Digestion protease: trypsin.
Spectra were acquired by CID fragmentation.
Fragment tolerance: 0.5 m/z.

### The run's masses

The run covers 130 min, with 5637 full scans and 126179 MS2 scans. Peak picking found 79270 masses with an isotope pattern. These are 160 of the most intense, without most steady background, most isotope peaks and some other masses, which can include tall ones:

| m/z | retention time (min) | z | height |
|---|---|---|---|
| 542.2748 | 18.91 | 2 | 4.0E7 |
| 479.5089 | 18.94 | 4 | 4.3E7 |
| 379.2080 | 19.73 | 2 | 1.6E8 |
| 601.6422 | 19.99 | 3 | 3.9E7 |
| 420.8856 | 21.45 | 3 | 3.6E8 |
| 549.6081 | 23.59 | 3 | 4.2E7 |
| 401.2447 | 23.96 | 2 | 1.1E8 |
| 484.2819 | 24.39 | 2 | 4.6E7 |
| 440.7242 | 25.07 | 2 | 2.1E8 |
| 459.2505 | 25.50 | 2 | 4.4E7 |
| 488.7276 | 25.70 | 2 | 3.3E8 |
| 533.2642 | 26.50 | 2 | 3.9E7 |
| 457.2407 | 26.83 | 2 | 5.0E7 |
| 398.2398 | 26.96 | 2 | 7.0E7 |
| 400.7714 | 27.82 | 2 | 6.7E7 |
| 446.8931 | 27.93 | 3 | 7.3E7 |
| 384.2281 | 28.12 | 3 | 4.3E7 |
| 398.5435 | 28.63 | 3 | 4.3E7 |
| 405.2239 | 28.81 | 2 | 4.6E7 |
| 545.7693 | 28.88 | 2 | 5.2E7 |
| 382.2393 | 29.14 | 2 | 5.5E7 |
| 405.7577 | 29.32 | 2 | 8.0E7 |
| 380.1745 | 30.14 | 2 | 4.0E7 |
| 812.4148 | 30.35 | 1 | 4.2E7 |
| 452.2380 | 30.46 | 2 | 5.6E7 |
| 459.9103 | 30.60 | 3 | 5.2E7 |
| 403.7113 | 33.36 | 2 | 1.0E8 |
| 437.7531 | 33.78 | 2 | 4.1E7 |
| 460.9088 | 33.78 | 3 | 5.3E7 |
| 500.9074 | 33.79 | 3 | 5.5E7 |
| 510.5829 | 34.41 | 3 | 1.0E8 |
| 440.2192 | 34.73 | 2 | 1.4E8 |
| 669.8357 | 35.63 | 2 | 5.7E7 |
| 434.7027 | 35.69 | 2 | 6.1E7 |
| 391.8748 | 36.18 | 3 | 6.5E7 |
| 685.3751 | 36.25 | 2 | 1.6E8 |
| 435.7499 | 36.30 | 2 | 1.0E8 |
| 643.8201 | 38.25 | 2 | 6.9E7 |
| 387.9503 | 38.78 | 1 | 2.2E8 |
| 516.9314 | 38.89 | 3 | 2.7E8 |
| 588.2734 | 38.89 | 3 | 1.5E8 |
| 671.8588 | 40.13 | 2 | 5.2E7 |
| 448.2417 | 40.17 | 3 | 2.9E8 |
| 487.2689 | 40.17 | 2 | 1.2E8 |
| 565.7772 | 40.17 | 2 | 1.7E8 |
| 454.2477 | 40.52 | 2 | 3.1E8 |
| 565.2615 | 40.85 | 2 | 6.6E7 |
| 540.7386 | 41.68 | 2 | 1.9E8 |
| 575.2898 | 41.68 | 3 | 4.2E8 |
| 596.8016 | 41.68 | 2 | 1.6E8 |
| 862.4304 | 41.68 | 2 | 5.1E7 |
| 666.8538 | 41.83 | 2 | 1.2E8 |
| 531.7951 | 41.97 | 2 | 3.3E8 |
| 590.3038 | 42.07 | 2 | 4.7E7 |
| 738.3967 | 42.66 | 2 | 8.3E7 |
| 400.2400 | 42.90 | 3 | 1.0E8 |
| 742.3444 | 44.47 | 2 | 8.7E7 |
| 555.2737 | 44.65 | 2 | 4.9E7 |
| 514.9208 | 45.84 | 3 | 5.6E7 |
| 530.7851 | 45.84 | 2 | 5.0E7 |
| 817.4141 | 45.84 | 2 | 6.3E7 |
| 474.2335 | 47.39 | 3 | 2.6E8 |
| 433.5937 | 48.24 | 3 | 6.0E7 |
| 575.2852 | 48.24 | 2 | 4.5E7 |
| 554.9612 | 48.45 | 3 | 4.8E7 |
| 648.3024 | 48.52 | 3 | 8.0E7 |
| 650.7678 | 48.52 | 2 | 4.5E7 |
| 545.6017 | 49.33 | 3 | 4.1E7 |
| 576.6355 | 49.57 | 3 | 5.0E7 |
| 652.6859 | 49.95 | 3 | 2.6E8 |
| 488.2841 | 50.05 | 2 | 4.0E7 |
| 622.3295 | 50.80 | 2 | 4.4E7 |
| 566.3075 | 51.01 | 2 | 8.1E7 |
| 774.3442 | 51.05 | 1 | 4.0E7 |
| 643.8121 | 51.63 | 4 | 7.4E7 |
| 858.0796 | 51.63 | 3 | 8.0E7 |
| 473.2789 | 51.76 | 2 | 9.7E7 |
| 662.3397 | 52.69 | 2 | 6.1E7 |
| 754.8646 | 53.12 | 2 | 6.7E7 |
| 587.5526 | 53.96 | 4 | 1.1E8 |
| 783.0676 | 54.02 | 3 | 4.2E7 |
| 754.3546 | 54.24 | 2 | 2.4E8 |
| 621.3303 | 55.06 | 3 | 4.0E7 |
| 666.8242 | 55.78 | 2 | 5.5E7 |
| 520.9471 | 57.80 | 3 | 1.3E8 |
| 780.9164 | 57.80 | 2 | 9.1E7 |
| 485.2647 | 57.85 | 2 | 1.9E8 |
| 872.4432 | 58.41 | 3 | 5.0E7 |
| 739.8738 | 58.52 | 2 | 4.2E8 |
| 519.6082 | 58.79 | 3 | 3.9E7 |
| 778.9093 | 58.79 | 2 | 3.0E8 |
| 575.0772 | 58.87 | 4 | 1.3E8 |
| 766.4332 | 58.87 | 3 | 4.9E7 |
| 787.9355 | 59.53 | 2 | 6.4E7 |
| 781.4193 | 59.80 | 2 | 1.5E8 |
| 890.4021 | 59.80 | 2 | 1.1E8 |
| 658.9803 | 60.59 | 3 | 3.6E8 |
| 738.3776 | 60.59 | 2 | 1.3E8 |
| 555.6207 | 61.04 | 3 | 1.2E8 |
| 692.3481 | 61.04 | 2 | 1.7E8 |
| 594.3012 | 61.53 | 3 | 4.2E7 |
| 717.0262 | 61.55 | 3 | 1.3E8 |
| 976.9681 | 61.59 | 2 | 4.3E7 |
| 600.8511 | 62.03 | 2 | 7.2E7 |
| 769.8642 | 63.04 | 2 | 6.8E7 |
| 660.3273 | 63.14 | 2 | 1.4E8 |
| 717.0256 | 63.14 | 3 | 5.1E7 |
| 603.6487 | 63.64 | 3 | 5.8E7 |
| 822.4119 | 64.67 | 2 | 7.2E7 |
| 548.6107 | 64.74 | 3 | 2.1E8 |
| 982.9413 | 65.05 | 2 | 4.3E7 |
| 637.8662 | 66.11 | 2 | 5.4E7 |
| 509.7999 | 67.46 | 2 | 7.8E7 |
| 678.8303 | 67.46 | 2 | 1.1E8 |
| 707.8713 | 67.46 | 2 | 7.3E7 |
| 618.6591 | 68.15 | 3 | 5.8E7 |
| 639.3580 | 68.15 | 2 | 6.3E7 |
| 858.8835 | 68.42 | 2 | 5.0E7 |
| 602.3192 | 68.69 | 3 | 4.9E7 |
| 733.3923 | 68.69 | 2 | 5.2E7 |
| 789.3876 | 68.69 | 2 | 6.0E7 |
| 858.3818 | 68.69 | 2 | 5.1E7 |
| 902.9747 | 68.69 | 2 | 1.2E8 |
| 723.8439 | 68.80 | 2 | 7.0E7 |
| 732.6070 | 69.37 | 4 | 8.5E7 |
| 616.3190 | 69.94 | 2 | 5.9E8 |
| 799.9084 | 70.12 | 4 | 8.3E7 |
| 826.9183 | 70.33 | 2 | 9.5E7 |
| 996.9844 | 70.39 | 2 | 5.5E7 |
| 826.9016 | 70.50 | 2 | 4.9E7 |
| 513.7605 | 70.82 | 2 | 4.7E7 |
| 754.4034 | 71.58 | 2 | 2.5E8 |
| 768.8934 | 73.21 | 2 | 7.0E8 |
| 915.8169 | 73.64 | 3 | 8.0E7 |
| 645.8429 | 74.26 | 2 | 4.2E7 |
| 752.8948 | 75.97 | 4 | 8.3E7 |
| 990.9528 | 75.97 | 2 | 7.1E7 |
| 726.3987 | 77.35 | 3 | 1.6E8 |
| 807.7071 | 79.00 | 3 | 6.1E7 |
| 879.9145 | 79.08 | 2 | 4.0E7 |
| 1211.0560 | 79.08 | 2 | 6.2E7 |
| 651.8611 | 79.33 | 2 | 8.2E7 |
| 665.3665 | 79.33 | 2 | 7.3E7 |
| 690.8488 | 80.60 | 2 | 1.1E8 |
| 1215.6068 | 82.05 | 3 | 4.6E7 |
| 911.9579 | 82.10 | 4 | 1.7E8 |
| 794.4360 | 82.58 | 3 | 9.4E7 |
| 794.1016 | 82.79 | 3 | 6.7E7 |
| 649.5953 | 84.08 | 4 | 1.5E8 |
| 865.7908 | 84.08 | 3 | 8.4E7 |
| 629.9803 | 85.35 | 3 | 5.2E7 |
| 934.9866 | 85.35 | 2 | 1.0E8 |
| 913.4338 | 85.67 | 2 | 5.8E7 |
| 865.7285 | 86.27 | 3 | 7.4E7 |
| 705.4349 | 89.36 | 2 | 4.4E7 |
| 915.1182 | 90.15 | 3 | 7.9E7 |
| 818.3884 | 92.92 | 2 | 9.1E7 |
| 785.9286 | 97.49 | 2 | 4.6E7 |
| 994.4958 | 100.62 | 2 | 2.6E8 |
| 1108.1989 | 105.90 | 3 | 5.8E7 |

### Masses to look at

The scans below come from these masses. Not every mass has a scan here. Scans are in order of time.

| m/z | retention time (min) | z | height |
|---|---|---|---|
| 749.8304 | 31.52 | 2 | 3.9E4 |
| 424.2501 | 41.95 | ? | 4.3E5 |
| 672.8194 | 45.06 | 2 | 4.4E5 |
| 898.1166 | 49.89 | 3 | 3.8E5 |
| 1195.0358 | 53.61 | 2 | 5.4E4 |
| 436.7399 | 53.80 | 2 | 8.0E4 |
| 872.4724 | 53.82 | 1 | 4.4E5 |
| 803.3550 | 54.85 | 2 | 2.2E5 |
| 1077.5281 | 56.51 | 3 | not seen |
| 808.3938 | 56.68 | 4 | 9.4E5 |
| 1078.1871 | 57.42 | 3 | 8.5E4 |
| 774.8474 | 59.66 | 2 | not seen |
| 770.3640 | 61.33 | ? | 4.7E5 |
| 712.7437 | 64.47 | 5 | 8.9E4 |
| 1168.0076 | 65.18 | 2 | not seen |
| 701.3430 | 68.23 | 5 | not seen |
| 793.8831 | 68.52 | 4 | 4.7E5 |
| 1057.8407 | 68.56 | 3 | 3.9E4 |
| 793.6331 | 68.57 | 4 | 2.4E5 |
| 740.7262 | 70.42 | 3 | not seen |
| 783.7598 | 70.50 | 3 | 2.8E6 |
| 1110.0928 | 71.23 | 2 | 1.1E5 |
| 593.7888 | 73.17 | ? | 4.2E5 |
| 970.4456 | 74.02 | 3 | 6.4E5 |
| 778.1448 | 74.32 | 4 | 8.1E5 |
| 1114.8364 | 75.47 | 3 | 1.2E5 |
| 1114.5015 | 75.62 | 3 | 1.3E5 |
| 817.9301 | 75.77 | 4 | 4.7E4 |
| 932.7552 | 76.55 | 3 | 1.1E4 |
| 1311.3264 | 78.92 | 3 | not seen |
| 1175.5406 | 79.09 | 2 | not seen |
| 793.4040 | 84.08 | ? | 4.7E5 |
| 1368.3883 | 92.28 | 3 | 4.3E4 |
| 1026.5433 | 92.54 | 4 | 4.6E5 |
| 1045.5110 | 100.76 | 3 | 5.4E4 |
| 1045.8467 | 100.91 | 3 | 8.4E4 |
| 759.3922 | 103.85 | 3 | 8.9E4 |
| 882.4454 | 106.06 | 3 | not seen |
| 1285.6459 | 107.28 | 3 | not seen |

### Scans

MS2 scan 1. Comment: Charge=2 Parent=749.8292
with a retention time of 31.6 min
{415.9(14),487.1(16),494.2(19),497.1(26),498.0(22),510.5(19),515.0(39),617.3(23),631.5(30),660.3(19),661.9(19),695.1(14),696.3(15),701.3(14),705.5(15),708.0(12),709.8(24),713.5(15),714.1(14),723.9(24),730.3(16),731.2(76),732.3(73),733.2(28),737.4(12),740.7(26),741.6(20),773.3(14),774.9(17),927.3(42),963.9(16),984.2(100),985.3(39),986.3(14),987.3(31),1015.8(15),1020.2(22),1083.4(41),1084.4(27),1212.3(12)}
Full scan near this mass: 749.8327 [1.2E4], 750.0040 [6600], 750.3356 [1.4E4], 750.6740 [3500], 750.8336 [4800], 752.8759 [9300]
Peptide: ATNEVGSDTCACTVK
Confidence: 80%
Other possibilities: none
Fragment annotation:
mz,ion
415.9,b4+
487.1,a5+
497.1,b5-H2O+
515.0,b5+
740.7,p-H2O++
927.3,y9+
984.2,y10+
985.3,y10+ 13C
1083.4,y11+
1084.4,y11+ 13C
1212.3,y12+

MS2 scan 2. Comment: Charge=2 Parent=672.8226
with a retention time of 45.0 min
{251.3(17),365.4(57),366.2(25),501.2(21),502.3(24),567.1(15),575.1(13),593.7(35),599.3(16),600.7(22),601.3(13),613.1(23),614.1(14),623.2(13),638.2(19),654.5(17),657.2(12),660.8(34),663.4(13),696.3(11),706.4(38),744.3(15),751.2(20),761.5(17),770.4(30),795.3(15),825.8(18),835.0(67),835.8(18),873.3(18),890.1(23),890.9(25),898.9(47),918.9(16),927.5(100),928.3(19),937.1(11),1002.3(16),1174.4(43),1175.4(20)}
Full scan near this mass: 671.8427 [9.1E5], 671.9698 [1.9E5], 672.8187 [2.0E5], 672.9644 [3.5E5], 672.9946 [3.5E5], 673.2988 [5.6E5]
Peptide: VAGDEESYTVFK
Confidence: 90%
Other possibilities: none
Fragment annotation:
mz,ion
601.3,b6+
623.2,y11++
657.2,y5+
744.3,y6+
873.3,y7+
1002.3,y8+
1174.4,y10+
1175.4,y10+ 13C

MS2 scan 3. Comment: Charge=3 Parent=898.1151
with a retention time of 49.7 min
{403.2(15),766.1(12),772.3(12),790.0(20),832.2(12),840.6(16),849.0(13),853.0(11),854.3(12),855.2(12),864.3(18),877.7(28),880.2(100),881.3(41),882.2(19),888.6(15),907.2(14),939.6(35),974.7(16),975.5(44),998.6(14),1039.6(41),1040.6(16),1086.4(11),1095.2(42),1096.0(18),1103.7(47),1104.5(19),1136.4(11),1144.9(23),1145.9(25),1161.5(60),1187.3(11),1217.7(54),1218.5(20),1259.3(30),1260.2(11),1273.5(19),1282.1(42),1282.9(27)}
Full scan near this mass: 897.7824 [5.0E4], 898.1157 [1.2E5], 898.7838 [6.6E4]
Peptide: KEIDQEAAVEVSQLRDPQHDLDR as its M+1 isotope
Confidence: 90%
Other possibilities: none
Fragment annotation:
mz,ion
403.2,y3+
790.0,y13++
849.0,b15++
854.3,y14++
880.2,y7+
881.3,y7+ 13C
939.6,y16++
975.5,y17++
1039.6,y18++
1103.7,y19++
1144.9,b20++
1161.5,y20++
1217.7,y21++
1259.3,b22++
1282.1,y22++

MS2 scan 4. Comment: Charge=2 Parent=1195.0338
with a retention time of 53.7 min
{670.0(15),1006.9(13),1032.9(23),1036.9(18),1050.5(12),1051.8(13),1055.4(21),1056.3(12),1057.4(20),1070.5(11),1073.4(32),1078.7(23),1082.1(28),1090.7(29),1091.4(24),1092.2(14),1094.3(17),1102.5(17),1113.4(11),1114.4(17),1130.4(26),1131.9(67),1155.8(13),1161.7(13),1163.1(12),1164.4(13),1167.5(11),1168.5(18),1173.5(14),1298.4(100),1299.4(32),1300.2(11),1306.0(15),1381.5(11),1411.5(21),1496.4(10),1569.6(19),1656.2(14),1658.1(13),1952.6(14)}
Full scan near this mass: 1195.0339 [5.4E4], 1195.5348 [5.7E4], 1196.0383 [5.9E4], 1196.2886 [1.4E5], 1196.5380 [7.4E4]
Peptide: TLSQSSESGTLPSGPPGHTMEVSC
Confidence: 90%
Other possibilities: none
Fragment annotation:
mz,ion
1057.4,y10+
1073.4,b11-H2O+
1091.4,b11+
1114.4,y11+
1298.4,y13+
1299.4,y13+ 13C
1411.5,y14+
1569.6,y16+

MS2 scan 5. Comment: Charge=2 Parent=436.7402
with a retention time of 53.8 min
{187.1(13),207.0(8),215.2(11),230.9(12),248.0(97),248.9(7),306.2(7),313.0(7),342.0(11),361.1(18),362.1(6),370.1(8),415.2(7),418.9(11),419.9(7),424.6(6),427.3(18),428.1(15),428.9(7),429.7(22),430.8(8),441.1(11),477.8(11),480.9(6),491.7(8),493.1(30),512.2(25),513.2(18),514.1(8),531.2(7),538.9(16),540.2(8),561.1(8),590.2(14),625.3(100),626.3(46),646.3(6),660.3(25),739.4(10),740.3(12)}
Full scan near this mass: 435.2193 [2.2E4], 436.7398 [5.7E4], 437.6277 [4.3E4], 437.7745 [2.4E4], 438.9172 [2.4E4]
Peptide: VEIVAIND
Confidence: 99%
Other possibilities: none
Fragment annotation:
mz,ion
230.9,y2-NH3+
248.0,y2+
342.0,b3+
361.1,y3+
362.1,y3+ 13C
415.2,y4-NH3+
441.1,b4+
512.2,b5+
531.2,y5+
625.3,b6+
626.3,b6+ 13C
739.4,b7+

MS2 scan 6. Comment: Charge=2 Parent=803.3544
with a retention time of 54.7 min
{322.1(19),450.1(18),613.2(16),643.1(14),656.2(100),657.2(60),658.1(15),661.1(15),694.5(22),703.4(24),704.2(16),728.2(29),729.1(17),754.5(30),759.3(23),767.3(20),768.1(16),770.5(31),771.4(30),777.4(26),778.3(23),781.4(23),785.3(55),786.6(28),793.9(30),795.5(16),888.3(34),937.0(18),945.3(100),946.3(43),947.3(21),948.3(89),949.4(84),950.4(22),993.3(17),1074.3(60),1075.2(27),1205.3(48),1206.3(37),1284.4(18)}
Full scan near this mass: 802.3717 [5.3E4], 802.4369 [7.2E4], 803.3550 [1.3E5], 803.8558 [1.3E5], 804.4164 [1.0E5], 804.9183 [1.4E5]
Peptide: VTSLMEGC[Carbamidomethyl]DYQFR
Confidence: 99%
Other possibilities: none
Fragment annotation:
mz,ion
322.1,y2+
450.1,y3+
613.2,y4+
643.1,b6-H2O+
661.1,b6+
703.4,y11++
728.2,y5+
729.1,y5+ 13C
888.3,y6+
945.3,y7+
946.3,y7+ 13C
993.3,b9+
1074.3,y8+
1075.2,y8+ 13C
1205.3,y9+
1206.3,y9+ 13C
1284.4,b11+

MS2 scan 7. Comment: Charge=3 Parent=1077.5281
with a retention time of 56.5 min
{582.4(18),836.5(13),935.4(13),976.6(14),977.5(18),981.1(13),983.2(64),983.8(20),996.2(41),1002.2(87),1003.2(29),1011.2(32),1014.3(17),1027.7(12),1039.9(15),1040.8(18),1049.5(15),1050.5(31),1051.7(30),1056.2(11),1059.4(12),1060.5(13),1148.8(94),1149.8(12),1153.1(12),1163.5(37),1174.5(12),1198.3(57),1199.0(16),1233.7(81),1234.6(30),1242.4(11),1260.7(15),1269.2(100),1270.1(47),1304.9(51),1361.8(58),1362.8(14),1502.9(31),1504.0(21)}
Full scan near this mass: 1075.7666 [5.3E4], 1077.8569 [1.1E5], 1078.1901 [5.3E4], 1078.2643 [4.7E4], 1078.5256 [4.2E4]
Peptide: LLGPQNAAAVFQAQNSDVQDSPQHNPEQAR
Confidence: 90%
Other possibilities: none
Fragment annotation:
mz,ion
582.4,y10++ or y5-H2O+
836.5,b9+
935.4,b10+
983.2,y27+++
1002.2,y28+++ or y18-H2O++
1011.2,y18++
1039.9,y29+++
1148.8,y20++
1163.5,y10+
1198.3,y21++
1233.7,y22++
1269.2,y23++
1304.9,y24++
1361.8,y25++
1502.9,y28++

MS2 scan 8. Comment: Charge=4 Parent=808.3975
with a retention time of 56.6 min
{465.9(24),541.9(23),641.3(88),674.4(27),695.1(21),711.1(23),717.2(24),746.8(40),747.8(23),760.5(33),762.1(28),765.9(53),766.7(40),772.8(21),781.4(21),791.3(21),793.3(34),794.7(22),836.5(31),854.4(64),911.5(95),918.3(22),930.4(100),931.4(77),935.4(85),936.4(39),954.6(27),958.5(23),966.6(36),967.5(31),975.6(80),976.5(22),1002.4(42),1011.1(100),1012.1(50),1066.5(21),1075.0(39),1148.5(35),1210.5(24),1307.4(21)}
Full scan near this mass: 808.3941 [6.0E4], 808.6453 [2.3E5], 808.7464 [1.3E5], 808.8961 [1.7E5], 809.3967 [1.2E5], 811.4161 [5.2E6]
Same neutral mass as scan 7, in a different charge state and at about the same time. Shared peaks include that scan's b9+, b10+, y18++ and y20++.
Peptide: LLGPQNAAAVFQAQNSDVQDSPQHNPEQAR
Confidence: 90%
Other possibilities: none
Fragment annotation:
mz,ion
541.9,b11++
674.4,y18+++
717.2,y19+++
836.5,b9+
854.4,y15++
911.5,y16++
935.4,b10+
936.4,b10+ 13C
975.6,y17++
1002.4,y28+++
1011.1,y18++
1075.0,y19++
1148.5,y20++
1210.5,b12+
1307.4,b25-H2O++

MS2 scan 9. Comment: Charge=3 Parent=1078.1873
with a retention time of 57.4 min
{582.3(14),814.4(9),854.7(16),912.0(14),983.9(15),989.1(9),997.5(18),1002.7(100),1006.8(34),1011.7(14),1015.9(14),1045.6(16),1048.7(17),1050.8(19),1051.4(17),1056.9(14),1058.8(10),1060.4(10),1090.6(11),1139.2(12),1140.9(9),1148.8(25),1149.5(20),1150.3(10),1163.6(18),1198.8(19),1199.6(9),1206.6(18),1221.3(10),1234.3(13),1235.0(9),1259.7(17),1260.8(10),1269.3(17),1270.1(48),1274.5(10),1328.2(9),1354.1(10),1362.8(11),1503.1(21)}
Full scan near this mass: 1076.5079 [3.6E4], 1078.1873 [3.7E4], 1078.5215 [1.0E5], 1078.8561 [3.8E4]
Peptide: LLGPQNAAAVFQAQN[Deamidated]SDVQDSPQHNPEQAR as its M+1 isotope
Confidence: 70%
Other possibilities: LLGPQNAAAVFQAQNSDVQ[Deamidated]DSPQHNPEQAR as its M+1 isotope (confidence 15%)
Fragment annotation, assuming the first:
mz,ion
582.3,y5-H2O+ or y10++
854.7,y15++
912.0,y16++
1002.7,y28+++
1011.7,y18++
1148.8,y20++
1163.6,y10+
1198.8,y21++
1234.3,y22++
1259.7,b24++
1270.1,y23++
1503.1,y28++

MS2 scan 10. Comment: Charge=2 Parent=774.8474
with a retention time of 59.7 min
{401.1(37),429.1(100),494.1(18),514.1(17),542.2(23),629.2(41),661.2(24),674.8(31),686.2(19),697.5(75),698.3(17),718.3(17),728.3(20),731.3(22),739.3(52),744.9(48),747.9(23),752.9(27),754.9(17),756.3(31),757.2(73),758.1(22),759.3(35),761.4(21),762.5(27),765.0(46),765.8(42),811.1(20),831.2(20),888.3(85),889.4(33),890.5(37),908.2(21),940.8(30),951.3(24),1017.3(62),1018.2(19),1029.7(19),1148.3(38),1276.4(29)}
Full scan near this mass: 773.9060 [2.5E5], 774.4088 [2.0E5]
Relative to scan 6, the neutral mass is about 57.01 Da lighter. Recurring here: that scan's b6+ and y5+. Shifted by that mass, divided by the ion's charge: scan 6's y6+ to 831.2, y7+ to 888.3, y8+ to 1017.3, y9+ to 1148.3, y11++ to 674.8.
Peptide: VTSLMEGCDYQFR
Confidence: 99%
Other possibilities: none
Fragment annotation:
mz,ion
401.1,b4+
514.1,b5-H2O+
661.2,b6+
674.8,y11++
718.3,b7+
728.3,y5+
831.2,y6+
888.3,y7+
889.4,y7+ 13C
1017.3,y8+
1018.2,y8+ 13C
1148.3,y9+

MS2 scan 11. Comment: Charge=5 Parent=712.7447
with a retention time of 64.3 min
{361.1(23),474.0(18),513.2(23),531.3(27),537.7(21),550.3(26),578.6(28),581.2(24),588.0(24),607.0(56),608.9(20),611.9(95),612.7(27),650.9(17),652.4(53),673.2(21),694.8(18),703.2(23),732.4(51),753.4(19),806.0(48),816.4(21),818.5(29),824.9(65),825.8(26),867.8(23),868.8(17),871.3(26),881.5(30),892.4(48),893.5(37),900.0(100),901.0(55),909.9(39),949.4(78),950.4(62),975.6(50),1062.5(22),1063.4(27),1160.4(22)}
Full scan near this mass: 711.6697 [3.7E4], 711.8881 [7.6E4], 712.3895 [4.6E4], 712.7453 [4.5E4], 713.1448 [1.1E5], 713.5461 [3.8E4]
Peptide: KEGSSHNWQHITDQIGMFC[Carbamidomethyl]FTGLKPEQVER
Confidence: 90%
Other possibilities: none
Fragment annotation:
mz,ion
531.3,y4+
607.0,b16+++
650.9,b17+++
652.4,y11++
732.4,y12++
806.0,y13++
824.9,b14++
871.3,y14++
881.5,b15++
900.0,y15++
909.9,b16++
975.6,b17++

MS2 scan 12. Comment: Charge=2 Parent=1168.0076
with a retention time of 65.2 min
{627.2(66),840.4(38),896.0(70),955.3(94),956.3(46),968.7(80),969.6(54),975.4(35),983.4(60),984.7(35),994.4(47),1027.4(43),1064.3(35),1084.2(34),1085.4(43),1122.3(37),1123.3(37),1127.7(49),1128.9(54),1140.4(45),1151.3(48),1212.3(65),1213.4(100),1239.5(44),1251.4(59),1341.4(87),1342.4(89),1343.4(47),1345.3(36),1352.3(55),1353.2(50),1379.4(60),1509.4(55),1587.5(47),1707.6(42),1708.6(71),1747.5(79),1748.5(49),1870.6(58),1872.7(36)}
Peptide: TSLADVC[Carbamidomethyl]FVEEQN[Deamidated]NVYC[Carbamidomethyl]ER as its M+1 isotope
Confidence: 50%
Other possibilities: TSLADVC[Carbamidomethyl]FVEEQNN[Deamidated]VYC[Carbamidomethyl]ER as its M+1 isotope (confidence 5%)
Fragment annotation, assuming the first:
mz,ion
627.2,y4+
840.4,y6+
955.3,y7+
956.3,y7+ 13C
1122.3,b10+
1212.3,y9+
1251.4,b11+
1341.4,y10+
1342.4,y10+ 13C
1379.4,b12+
1587.5,y12+
1707.6,b15+
1747.5,y13+
1748.5,y13+ 13C
1870.6,b16+

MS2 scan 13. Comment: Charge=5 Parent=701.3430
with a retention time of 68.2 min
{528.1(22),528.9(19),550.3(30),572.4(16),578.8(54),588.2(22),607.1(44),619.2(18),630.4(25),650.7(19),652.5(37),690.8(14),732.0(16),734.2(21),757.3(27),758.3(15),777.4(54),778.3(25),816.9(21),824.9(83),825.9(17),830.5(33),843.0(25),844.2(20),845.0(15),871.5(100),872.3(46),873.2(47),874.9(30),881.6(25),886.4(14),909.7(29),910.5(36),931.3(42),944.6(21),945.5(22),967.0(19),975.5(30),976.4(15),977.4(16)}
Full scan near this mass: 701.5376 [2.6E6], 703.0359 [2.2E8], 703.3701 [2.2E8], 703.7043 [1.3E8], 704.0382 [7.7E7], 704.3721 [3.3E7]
Against scan 11, this peptide measures about 57.01 Da lighter. Recurring here: scan 11's b14++, b15++, b16+++ and b17++. Shifted by that mass, divided by the ion's charge: that scan's y14++ to 843.0, y15++ to 871.5.
Peptide: KEGSSHNWQHITDQIGMFCFTGLKPEQVER
Confidence: 90%
Other possibilities: none
Fragment annotation:
mz,ion
578.8,y10++
607.1,b16+++
619.2,y16+++
757.3,y6+
758.3,y6+ 13C
824.9,b14++
843.0,y14++
871.5,y15++
881.6,b15++
975.5,b17++

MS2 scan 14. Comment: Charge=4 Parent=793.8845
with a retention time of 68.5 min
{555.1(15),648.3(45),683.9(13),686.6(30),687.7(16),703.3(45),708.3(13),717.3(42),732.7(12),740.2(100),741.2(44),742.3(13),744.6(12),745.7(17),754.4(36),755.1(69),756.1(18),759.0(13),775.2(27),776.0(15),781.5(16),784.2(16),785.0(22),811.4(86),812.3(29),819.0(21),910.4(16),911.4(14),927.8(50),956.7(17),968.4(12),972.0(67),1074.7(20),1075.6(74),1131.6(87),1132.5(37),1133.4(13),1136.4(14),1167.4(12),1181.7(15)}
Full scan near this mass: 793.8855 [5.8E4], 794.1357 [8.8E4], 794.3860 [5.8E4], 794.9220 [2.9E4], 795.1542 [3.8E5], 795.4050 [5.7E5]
Peptide: FGSFHSPALEDADFDGKPMVLVAGQYSTGK as its M+1 isotope
Confidence: 85%
Other possibilities: none
Fragment annotation:
mz,ion
555.1,y5+
717.3,b20+++
740.2,y7+
741.2,y7+ 13C
811.4,y8+
812.3,y8+ 13C
819.0,b15++
910.4,y9+
927.8,b26+++
956.7,b27+++ or y18++
1131.6,b21++

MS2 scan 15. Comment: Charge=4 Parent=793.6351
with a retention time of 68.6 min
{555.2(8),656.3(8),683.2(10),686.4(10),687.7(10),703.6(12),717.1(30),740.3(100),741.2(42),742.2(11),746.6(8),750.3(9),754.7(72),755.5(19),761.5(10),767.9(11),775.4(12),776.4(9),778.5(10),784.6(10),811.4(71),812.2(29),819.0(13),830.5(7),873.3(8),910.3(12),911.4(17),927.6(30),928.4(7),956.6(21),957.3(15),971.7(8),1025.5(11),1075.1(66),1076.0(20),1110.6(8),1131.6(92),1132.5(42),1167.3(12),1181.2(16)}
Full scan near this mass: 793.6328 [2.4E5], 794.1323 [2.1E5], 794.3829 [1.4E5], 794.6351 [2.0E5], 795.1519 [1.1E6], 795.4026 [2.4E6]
Peptide: FGSFHSPALEDADFDGKPMVLVAGQYSTGK
Confidence: 85%
Other possibilities: none
Fragment annotation:
mz,ion
555.2,y5+
683.2,y6+
687.7,b13++
717.1,b20+++
740.3,y7+
741.2,y7+ 13C
754.7,b21+++
761.5,b14++
811.4,y8+
812.2,y8+ 13C
819.0,b15++
830.5,b24+++
873.3,b25+++
910.3,y9+
911.4,b17++
927.6,b26+++
1025.5,b19++
1075.1,b20++
1131.6,b21++
1181.2,b22++

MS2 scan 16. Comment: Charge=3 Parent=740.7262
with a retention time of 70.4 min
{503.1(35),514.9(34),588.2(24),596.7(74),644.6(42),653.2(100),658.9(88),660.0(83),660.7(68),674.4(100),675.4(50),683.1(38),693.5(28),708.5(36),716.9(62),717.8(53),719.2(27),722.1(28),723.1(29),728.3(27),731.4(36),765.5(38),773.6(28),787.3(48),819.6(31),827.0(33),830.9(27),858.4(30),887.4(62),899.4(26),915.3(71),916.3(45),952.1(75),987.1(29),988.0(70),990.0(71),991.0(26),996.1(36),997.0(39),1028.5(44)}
Peptide: GHLDNISNN[Deamidated]LLIGAINIENGK
Confidence: 35%
Other possibilities: GHLDNISN[Deamidated]NLLIGAINIENGK (confidence 30%); GHLDN[Deamidated]ISNNLLIGAINIENGK (confidence 20%)
Fragment annotation, assuming the first:
mz,ion
514.9,y10++
588.2,b11-NH3++ or b11-H2O++
596.7,b11++
653.2,b12++
674.4,y6+
675.4,y6+ 13C
719.2,b7-H2O+
722.1,y20+++
773.6,b15++
787.3,y7+
830.9,b16++
858.4,y8+
887.4,b17++
899.4,y17++
915.3,y9+
916.3,y9+ 13C
952.1,b18++
1028.5,y10+

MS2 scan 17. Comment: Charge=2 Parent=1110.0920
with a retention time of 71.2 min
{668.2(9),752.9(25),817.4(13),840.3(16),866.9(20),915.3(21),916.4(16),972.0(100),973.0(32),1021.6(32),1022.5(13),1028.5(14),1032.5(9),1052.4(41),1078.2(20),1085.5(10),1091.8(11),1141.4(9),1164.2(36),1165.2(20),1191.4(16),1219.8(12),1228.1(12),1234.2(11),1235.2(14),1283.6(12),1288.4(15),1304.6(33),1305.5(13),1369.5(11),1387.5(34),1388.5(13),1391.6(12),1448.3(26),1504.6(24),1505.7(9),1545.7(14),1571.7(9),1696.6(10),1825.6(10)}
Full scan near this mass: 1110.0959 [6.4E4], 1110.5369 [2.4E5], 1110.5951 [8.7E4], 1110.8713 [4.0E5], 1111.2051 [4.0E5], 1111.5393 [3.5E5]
Peptide: GHLDNISNNLLIGAINIENGK
Confidence: 60%
Other possibilities: none
Fragment annotation:
mz,ion
840.3,y8-H2O+
915.3,y9+
1028.5,y10+
1141.4,y11+
1191.4,b11+
1304.6,b12+
1305.5,b12+ 13C
1545.7,b15+

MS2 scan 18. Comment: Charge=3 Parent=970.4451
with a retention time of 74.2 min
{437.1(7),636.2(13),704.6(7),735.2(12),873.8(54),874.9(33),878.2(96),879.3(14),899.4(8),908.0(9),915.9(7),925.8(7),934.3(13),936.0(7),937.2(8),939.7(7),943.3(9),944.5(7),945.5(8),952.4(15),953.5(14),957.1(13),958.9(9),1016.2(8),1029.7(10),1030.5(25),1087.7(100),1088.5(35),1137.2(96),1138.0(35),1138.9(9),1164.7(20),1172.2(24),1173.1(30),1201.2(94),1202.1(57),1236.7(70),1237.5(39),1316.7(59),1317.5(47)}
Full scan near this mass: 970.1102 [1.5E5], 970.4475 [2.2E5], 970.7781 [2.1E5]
Peptide: YLC[Carbamidomethyl]AGAVDFYNNLENFNVDKEAGER as its M+1 isotope
Confidence: 85%
Other possibilities: none
Fragment annotation:
mz,ion
437.1,b3+
636.2,b6+
704.6,y12++
735.2,b7+
878.2,y23+++
915.9,y24+++
937.2,b16-H2O++
1030.5,y17++
1087.7,y18++
1137.2,y19++
1164.7,y10+
1201.2,y21++
1236.7,y22++
1316.7,y23++

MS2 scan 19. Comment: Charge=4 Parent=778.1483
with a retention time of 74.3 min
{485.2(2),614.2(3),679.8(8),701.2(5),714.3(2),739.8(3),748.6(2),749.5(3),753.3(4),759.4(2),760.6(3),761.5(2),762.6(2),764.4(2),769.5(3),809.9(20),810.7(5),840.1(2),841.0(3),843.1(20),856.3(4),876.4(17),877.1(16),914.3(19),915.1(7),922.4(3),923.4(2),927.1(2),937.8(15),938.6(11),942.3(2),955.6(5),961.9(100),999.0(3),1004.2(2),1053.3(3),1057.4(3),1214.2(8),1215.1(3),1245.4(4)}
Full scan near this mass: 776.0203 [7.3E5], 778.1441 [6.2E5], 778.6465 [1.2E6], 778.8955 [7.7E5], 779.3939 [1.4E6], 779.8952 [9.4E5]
Peptide: VQAALTVPSHPYGITLLNCDGHSMTLGWK
Confidence: 90%
Other possibilities: none
Fragment annotation:
mz,ion
809.9,y22+++
843.1,y23+++
876.4,y24+++
914.3,y25+++ or y17-H2O++
937.8,y26+++
938.6,b18++
961.9,y27+++
1214.2,y22++

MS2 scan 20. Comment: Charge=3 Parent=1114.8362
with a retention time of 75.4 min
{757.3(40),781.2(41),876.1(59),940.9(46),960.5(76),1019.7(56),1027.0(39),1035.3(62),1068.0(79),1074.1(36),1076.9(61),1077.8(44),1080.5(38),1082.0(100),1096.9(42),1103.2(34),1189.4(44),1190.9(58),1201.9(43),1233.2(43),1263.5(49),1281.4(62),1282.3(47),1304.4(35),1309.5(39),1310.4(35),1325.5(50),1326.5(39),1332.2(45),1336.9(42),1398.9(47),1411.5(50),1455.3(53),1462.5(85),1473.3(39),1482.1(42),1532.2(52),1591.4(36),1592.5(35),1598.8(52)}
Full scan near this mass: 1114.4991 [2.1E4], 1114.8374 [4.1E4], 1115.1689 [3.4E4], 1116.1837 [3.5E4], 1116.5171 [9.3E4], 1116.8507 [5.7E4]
Peptide: FSFHDNTAFLEISQLEGTDSGTYTC[Carbamidomethyl]SATNK as its M+1 isotope
Confidence: 75%
Other possibilities: FSFHDN[Deamidated]TAFLEISQLEGTDSGTYTC[Carbamidomethyl]SATNK (confidence 10%)
Fragment annotation, assuming the first:
mz,ion
781.2,y7+
876.1,b15++
940.9,b16++
960.5,y18++
1019.7,b18++
1076.9,b19++
1189.4,y11+
1281.4,b23++
1304.4,y12+
1309.5,b11+
1310.4,b11+ 13C
1455.3,b26++
1462.5,y14+

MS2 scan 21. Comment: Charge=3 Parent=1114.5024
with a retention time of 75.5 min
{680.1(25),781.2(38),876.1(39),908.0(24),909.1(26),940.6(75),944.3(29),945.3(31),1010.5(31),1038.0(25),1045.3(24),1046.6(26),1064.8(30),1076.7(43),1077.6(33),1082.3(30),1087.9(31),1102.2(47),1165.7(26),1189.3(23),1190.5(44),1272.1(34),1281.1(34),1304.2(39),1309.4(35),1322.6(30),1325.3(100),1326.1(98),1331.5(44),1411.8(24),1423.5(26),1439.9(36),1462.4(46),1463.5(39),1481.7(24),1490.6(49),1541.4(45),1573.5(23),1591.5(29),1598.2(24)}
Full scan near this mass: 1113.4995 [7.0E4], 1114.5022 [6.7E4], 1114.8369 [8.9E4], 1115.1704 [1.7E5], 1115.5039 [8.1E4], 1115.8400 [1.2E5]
Peptide: FSFHDNTAFLEISQLEGTDSGTYTC[Carbamidomethyl]SATNK
Confidence: 90%
Other possibilities: none
Fragment annotation:
mz,ion
680.1,y6+
781.2,y7+
876.1,b15++
908.0,y17-H2O++
940.6,b16++
944.3,y8+
1010.5,b18-H2O++
1045.3,y9+
1076.7,b19++
1102.2,y10+
1189.3,y11+
1272.1,b23-H2O++
1281.1,b23++
1304.2,y12+
1309.4,b11+
1322.6,b24-H2O++
1331.5,b24++
1411.8,b25++ or y26++
1462.4,y14+
1463.5,y14+ 13C
1481.7,b27-H2O++ or a13+
1490.6,b27++
1541.4,b28++
1573.5,y15-H2O+
1591.5,y15+
1598.2,b29++

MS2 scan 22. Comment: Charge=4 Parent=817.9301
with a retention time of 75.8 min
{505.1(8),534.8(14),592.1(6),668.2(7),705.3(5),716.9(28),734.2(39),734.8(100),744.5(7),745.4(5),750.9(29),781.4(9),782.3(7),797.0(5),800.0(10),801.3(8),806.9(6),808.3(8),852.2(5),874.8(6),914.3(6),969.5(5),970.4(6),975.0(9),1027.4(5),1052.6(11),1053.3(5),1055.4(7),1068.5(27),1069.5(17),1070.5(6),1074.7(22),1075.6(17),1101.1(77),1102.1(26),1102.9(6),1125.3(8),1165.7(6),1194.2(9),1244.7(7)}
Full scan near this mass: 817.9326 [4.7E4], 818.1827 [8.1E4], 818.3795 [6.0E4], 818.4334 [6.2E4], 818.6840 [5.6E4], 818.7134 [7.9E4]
Peptide: LRLDVAITGEPPPTATWLRGDEVFTATEGR
Confidence: 90%
Other possibilities: none
Fragment annotation:
mz,ion
505.1,y9++
534.8,b10++
668.2,b6+
734.8,y20+++
781.4,b7+ or y7+
808.3,b16-NH3++ or b16-H2O++
1052.6,y19++ or y29+++
1068.5,b10+
1069.5,b10+ 13C
1101.1,y20++
1194.2,y22++

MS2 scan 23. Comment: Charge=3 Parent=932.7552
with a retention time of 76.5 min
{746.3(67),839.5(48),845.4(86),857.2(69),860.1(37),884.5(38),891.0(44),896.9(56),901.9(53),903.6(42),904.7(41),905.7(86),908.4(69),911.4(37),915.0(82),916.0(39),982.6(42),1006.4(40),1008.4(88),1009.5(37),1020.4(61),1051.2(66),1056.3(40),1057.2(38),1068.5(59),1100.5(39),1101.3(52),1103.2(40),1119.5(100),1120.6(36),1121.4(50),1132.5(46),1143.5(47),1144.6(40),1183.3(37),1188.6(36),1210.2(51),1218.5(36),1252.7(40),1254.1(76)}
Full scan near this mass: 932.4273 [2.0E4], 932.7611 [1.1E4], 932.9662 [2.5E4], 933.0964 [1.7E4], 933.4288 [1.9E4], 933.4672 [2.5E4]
Peptide: unassigned

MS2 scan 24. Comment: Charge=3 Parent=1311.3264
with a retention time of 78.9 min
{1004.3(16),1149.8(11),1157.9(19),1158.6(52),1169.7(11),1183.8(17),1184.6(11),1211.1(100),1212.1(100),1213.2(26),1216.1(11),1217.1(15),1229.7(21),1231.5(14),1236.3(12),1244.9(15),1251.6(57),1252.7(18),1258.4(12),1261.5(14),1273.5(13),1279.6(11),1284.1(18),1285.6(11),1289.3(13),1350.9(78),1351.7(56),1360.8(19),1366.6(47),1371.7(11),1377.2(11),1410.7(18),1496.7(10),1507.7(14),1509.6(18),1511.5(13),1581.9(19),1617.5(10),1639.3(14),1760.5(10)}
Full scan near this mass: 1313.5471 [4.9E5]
Peptide: ILQGNENGNFIISTDPNTN[Deamidated]EGVLC[Carbamidomethyl]VVKPLNYEVNR
Confidence: 30%
Other possibilities: ILQGNENGNFIISTDPN[Deamidated]TNEGVLC[Carbamidomethyl]VVKPLNYEVNR (confidence 25%); ILQGNEN[Deamidated]GNFIISTDPNTNEGVLC[Carbamidomethyl]VVKPLNYEVNR (confidence 10%); ILQGNENGNFIISTDPNTNEGVLC[Carbamidomethyl]VVKPLN[Deamidated]YEVNR (confidence 5%)
Fragment annotation, assuming the first:
mz,ion
1004.3,y8+
1158.6,y20++
1216.1,y21++
1231.5,y10+
1350.9,b25++
1366.6,y24++
1496.7,y26++
1639.3,y29++

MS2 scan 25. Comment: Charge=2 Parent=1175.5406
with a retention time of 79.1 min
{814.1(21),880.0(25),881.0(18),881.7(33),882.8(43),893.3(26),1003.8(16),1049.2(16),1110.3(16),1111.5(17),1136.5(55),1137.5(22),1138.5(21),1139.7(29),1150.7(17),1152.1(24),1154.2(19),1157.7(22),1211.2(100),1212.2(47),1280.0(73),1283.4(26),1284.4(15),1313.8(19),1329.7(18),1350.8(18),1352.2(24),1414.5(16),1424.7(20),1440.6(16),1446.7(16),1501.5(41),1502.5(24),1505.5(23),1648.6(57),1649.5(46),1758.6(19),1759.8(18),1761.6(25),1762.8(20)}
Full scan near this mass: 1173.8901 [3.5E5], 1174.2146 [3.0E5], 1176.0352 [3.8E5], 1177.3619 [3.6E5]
Peptide: GAEGSSNVFSMFDQTQIQEFK
Confidence: 90%
Other possibilities: none
Fragment annotation:
mz,ion
893.3,y7+
1049.2,b11-H2O+
1111.5,y19++
1136.5,y9+
1137.5,y9+ 13C
1283.4,y10+
1284.4,y10+ 13C
1414.5,y11+
1501.5,y12+
1502.5,y12+ 13C
1648.6,y13+
1649.5,y13+ 13C

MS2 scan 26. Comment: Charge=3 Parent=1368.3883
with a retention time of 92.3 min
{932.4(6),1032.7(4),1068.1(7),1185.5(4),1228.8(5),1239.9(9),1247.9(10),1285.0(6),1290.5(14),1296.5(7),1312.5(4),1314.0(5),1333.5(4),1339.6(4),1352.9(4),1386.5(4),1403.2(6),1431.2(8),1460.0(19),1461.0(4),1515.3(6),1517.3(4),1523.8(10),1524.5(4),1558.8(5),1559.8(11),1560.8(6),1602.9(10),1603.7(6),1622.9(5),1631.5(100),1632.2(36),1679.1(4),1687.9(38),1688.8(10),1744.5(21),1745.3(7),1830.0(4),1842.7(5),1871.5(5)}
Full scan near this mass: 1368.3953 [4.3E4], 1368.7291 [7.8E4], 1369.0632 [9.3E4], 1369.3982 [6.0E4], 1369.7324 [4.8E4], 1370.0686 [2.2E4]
Peptide: SFQGPVLIGSAQGGVNIEDVAAENPEAIVKEPIDIVEGIK
Confidence: 90%
Other possibilities: none
Fragment annotation:
mz,ion
932.4,y17++
1032.7,y19++
1068.1,y20++
1185.5,b12+
1228.8,y36+++
1239.9,y23++
1247.9,y37+++
1290.5,b26++ or y38+++
1296.5,y24++
1431.2,y27++
1460.0,y28++
1523.8,y14+ or y29++
1559.8,y30++
1602.9,y31++
1631.5,y32++
1687.9,y33++
1744.5,y34++
1842.7,y36++

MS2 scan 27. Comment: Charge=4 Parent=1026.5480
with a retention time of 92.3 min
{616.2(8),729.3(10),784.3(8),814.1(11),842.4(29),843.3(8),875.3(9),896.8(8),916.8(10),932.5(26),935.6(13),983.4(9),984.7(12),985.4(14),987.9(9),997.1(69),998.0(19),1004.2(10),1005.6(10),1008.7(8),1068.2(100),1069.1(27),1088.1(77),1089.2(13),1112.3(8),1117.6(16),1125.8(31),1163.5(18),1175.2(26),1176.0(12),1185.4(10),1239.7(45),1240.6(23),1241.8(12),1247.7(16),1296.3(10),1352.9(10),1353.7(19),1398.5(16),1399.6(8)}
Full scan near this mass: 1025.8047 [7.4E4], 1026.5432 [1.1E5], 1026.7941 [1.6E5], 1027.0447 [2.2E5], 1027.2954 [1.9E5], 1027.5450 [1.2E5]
Same neutral mass as scan 26, at another charge and at about the same time. Shared peaks include that scan's b12+, y17++, y20++, y23++, y24++ and y37+++.
Peptide: SFQGPVLIGSAQGGVNIEDVAAENPEAIVKEPIDIVEGIK
Confidence: 90%
Other possibilities: none
Fragment annotation:
mz,ion
616.2,b6+
729.3,b7+
842.4,b8+
843.3,b8+ 13C
932.5,y17++
935.6,y26+++ or b19++
983.4,y9+
985.4,b20++
997.1,y18++
1068.2,y20++
1088.1,y32+++
1117.6,y21++
1125.8,y33+++
1163.5,y34+++
1175.2,y22++
1185.4,b12+
1239.7,y23++
1247.7,y37+++
1296.3,y24++
1398.5,b15+
1399.6,b15+ 13C

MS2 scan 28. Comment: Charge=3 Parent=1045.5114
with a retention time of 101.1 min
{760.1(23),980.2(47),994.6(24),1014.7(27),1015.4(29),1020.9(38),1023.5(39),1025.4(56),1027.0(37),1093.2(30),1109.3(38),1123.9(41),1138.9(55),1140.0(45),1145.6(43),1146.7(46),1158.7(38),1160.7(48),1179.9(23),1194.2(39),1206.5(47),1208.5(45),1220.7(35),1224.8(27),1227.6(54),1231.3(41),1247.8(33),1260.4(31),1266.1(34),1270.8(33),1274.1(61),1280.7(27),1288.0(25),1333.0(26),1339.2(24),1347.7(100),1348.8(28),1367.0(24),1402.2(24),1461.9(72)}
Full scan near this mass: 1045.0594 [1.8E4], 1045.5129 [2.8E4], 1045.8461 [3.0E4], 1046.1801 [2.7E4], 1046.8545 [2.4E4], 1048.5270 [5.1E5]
Peptide: VIDIFDTDGNGEVDFKEFIEGVSQFSVK
Confidence: 90%
Other possibilities: none
Fragment annotation:
mz,ion
994.6,y17++
1023.5,y18++
1220.7,b22++
1274.1,y23++
1347.7,y24++
1461.9,y26++

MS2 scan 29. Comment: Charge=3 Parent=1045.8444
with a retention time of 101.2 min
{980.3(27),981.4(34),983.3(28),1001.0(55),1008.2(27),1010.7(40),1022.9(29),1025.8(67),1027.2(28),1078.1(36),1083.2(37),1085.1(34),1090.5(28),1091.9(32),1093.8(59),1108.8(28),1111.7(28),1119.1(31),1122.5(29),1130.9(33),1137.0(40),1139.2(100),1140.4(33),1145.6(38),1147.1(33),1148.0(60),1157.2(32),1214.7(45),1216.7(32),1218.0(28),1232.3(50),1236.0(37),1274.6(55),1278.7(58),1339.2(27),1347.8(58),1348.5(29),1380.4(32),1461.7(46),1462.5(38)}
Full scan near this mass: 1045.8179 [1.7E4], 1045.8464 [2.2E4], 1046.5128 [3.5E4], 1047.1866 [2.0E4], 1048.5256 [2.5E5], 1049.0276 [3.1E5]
Peptide: VIDIFDTDGNGEVDFKEFIEGVSQFSVK as its M+1 isotope
Confidence: 55%
Other possibilities: none
Fragment annotation:
mz,ion
1078.1,b19++
1090.5,b10+
1093.8,y10+
1108.8,y20++
1216.7,y22++
1347.8,y24++
1461.7,y26++

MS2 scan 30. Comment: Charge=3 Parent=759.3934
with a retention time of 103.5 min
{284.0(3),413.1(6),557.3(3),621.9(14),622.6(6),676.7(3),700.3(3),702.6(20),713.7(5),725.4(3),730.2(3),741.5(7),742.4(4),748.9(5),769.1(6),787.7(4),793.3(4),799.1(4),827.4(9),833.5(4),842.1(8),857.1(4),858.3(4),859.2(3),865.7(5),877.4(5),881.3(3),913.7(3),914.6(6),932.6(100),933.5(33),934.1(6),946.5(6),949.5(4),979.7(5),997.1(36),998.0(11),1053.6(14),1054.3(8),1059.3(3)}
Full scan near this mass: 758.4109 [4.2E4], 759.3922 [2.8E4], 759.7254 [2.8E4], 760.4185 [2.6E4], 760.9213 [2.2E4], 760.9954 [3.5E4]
Peptide: GLLEPLGLACTFIDDISAYHK
Confidence: 90%
Other possibilities: none
Fragment annotation:
mz,ion
413.1,b4+
621.9,y17+++
700.3,y6-H2O+
799.1,y14++
827.4,y15++ or b16-H2O++
833.5,y7+
932.6,y17++
949.5,b10-H2O+
997.1,y18++ or b19++
1053.6,y19++

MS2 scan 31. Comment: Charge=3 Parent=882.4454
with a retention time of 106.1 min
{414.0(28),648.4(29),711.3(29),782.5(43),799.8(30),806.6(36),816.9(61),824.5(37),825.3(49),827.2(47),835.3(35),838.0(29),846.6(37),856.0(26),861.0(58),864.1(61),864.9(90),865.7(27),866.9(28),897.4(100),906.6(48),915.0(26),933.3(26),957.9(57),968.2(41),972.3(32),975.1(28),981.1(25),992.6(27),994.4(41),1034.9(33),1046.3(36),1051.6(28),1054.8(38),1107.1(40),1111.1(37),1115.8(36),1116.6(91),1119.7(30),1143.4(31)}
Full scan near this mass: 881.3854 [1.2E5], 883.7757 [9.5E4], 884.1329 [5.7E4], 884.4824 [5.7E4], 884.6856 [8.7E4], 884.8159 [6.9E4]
Peptide: none found

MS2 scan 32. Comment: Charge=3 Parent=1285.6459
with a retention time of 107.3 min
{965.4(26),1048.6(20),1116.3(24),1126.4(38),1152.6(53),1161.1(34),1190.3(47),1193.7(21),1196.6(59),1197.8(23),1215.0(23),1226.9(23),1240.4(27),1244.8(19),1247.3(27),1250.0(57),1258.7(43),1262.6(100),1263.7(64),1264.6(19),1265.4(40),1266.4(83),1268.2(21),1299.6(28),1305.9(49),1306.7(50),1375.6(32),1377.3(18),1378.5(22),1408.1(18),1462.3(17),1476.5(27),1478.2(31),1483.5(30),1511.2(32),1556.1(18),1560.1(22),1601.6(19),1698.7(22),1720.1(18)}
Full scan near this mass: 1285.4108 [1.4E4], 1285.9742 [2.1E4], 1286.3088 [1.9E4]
Peptide: EQPGNTVSSGQEDFPSVLFETAASLPSLSPLSTVSFK as its M+1 isotope
Confidence: 35%
Other possibilities: none
Fragment annotation:
mz,ion
965.4,y9+
1161.1,b22++
1196.6,b23++
1240.4,b24++
1262.6,y12+
1263.7,y12+ 13C
1375.6,y13+
1476.5,b14+
1478.2,y28++

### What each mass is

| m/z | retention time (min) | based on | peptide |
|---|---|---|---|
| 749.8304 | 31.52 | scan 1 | ATNEVGSDTCACTVK (uncertain) |
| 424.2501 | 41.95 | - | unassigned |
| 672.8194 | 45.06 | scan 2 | VAGDEESYTVFK |
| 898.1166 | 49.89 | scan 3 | KEIDQEAAVEVSQLRDPQHDLDR as its M+1 isotope |
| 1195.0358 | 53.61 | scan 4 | TLSQSSESGTLPSGPPGHTMEVSC |
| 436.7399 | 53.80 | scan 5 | VEIVAIND |
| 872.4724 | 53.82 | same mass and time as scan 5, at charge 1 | VEIVAIND |
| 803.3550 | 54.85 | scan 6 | VTSLMEGC[Carbamidomethyl]DYQFR |
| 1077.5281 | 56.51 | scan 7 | LLGPQNAAAVFQAQNSDVQDSPQHNPEQAR |
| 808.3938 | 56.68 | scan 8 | LLGPQNAAAVFQAQNSDVQDSPQHNPEQAR |
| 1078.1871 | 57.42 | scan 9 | LLGPQNAAAVFQAQN[Deamidated]SDVQDSPQHNPEQAR as its M+1 isotope (uncertain) |
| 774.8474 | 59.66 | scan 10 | VTSLMEGCDYQFR |
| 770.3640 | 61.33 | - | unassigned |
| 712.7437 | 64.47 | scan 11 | KEGSSHNWQHITDQIGMFC[Carbamidomethyl]FTGLKPEQVER |
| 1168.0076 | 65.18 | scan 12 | TSLADVC[Carbamidomethyl]FVEEQN[Deamidated]NVYC[Carbamidomethyl]ER as its M+1 isotope (uncertain) |
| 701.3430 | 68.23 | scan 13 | KEGSSHNWQHITDQIGMFCFTGLKPEQVER |
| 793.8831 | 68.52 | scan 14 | FGSFHSPALEDADFDGKPMVLVAGQYSTGK as its M+1 isotope |
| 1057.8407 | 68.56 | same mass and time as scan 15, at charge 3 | FGSFHSPALEDADFDGKPMVLVAGQYSTGK |
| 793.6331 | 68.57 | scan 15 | FGSFHSPALEDADFDGKPMVLVAGQYSTGK |
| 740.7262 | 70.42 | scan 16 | GHLDNISNN[Deamidated]LLIGAINIENGK (site uncertain) |
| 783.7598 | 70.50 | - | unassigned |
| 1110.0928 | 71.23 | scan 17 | GHLDNISNNLLIGAINIENGK (uncertain) |
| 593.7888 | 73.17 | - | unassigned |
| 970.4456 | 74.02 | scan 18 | YLC[Carbamidomethyl]AGAVDFYNNLENFNVDKEAGER as its M+1 isotope |
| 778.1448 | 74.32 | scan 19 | VQAALTVPSHPYGITLLNCDGHSMTLGWK |
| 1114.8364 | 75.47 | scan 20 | FSFHDNTAFLEISQLEGTDSGTYTC[Carbamidomethyl]SATNK as its M+1 isotope (uncertain) |
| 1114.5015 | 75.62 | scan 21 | FSFHDNTAFLEISQLEGTDSGTYTC[Carbamidomethyl]SATNK |
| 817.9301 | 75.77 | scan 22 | LRLDVAITGEPPPTATWLRGDEVFTATEGR |
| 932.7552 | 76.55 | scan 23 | unassigned |
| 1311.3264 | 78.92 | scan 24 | ILQGNENGNFIISTDPNTN[Deamidated]EGVLC[Carbamidomethyl]VVKPLNYEVNR (only a guess) |
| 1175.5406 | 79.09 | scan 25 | GAEGSSNVFSMFDQTQIQEFK |
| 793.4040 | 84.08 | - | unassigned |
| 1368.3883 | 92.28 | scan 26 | SFQGPVLIGSAQGGVNIEDVAAENPEAIVKEPIDIVEGIK |
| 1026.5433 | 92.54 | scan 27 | SFQGPVLIGSAQGGVNIEDVAAENPEAIVKEPIDIVEGIK |
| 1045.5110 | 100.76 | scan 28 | VIDIFDTDGNGEVDFKEFIEGVSQFSVK |
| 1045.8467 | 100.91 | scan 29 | VIDIFDTDGNGEVDFKEFIEGVSQFSVK as its M+1 isotope (uncertain) |
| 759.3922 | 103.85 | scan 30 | GLLEPLGLACTFIDDISAYHK |
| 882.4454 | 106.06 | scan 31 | unassigned |
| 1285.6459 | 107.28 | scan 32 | EQPGNTVSSGQEDFPSVLFETAASLPSLSPLSTVSFK as its M+1 isotope (only a guess) |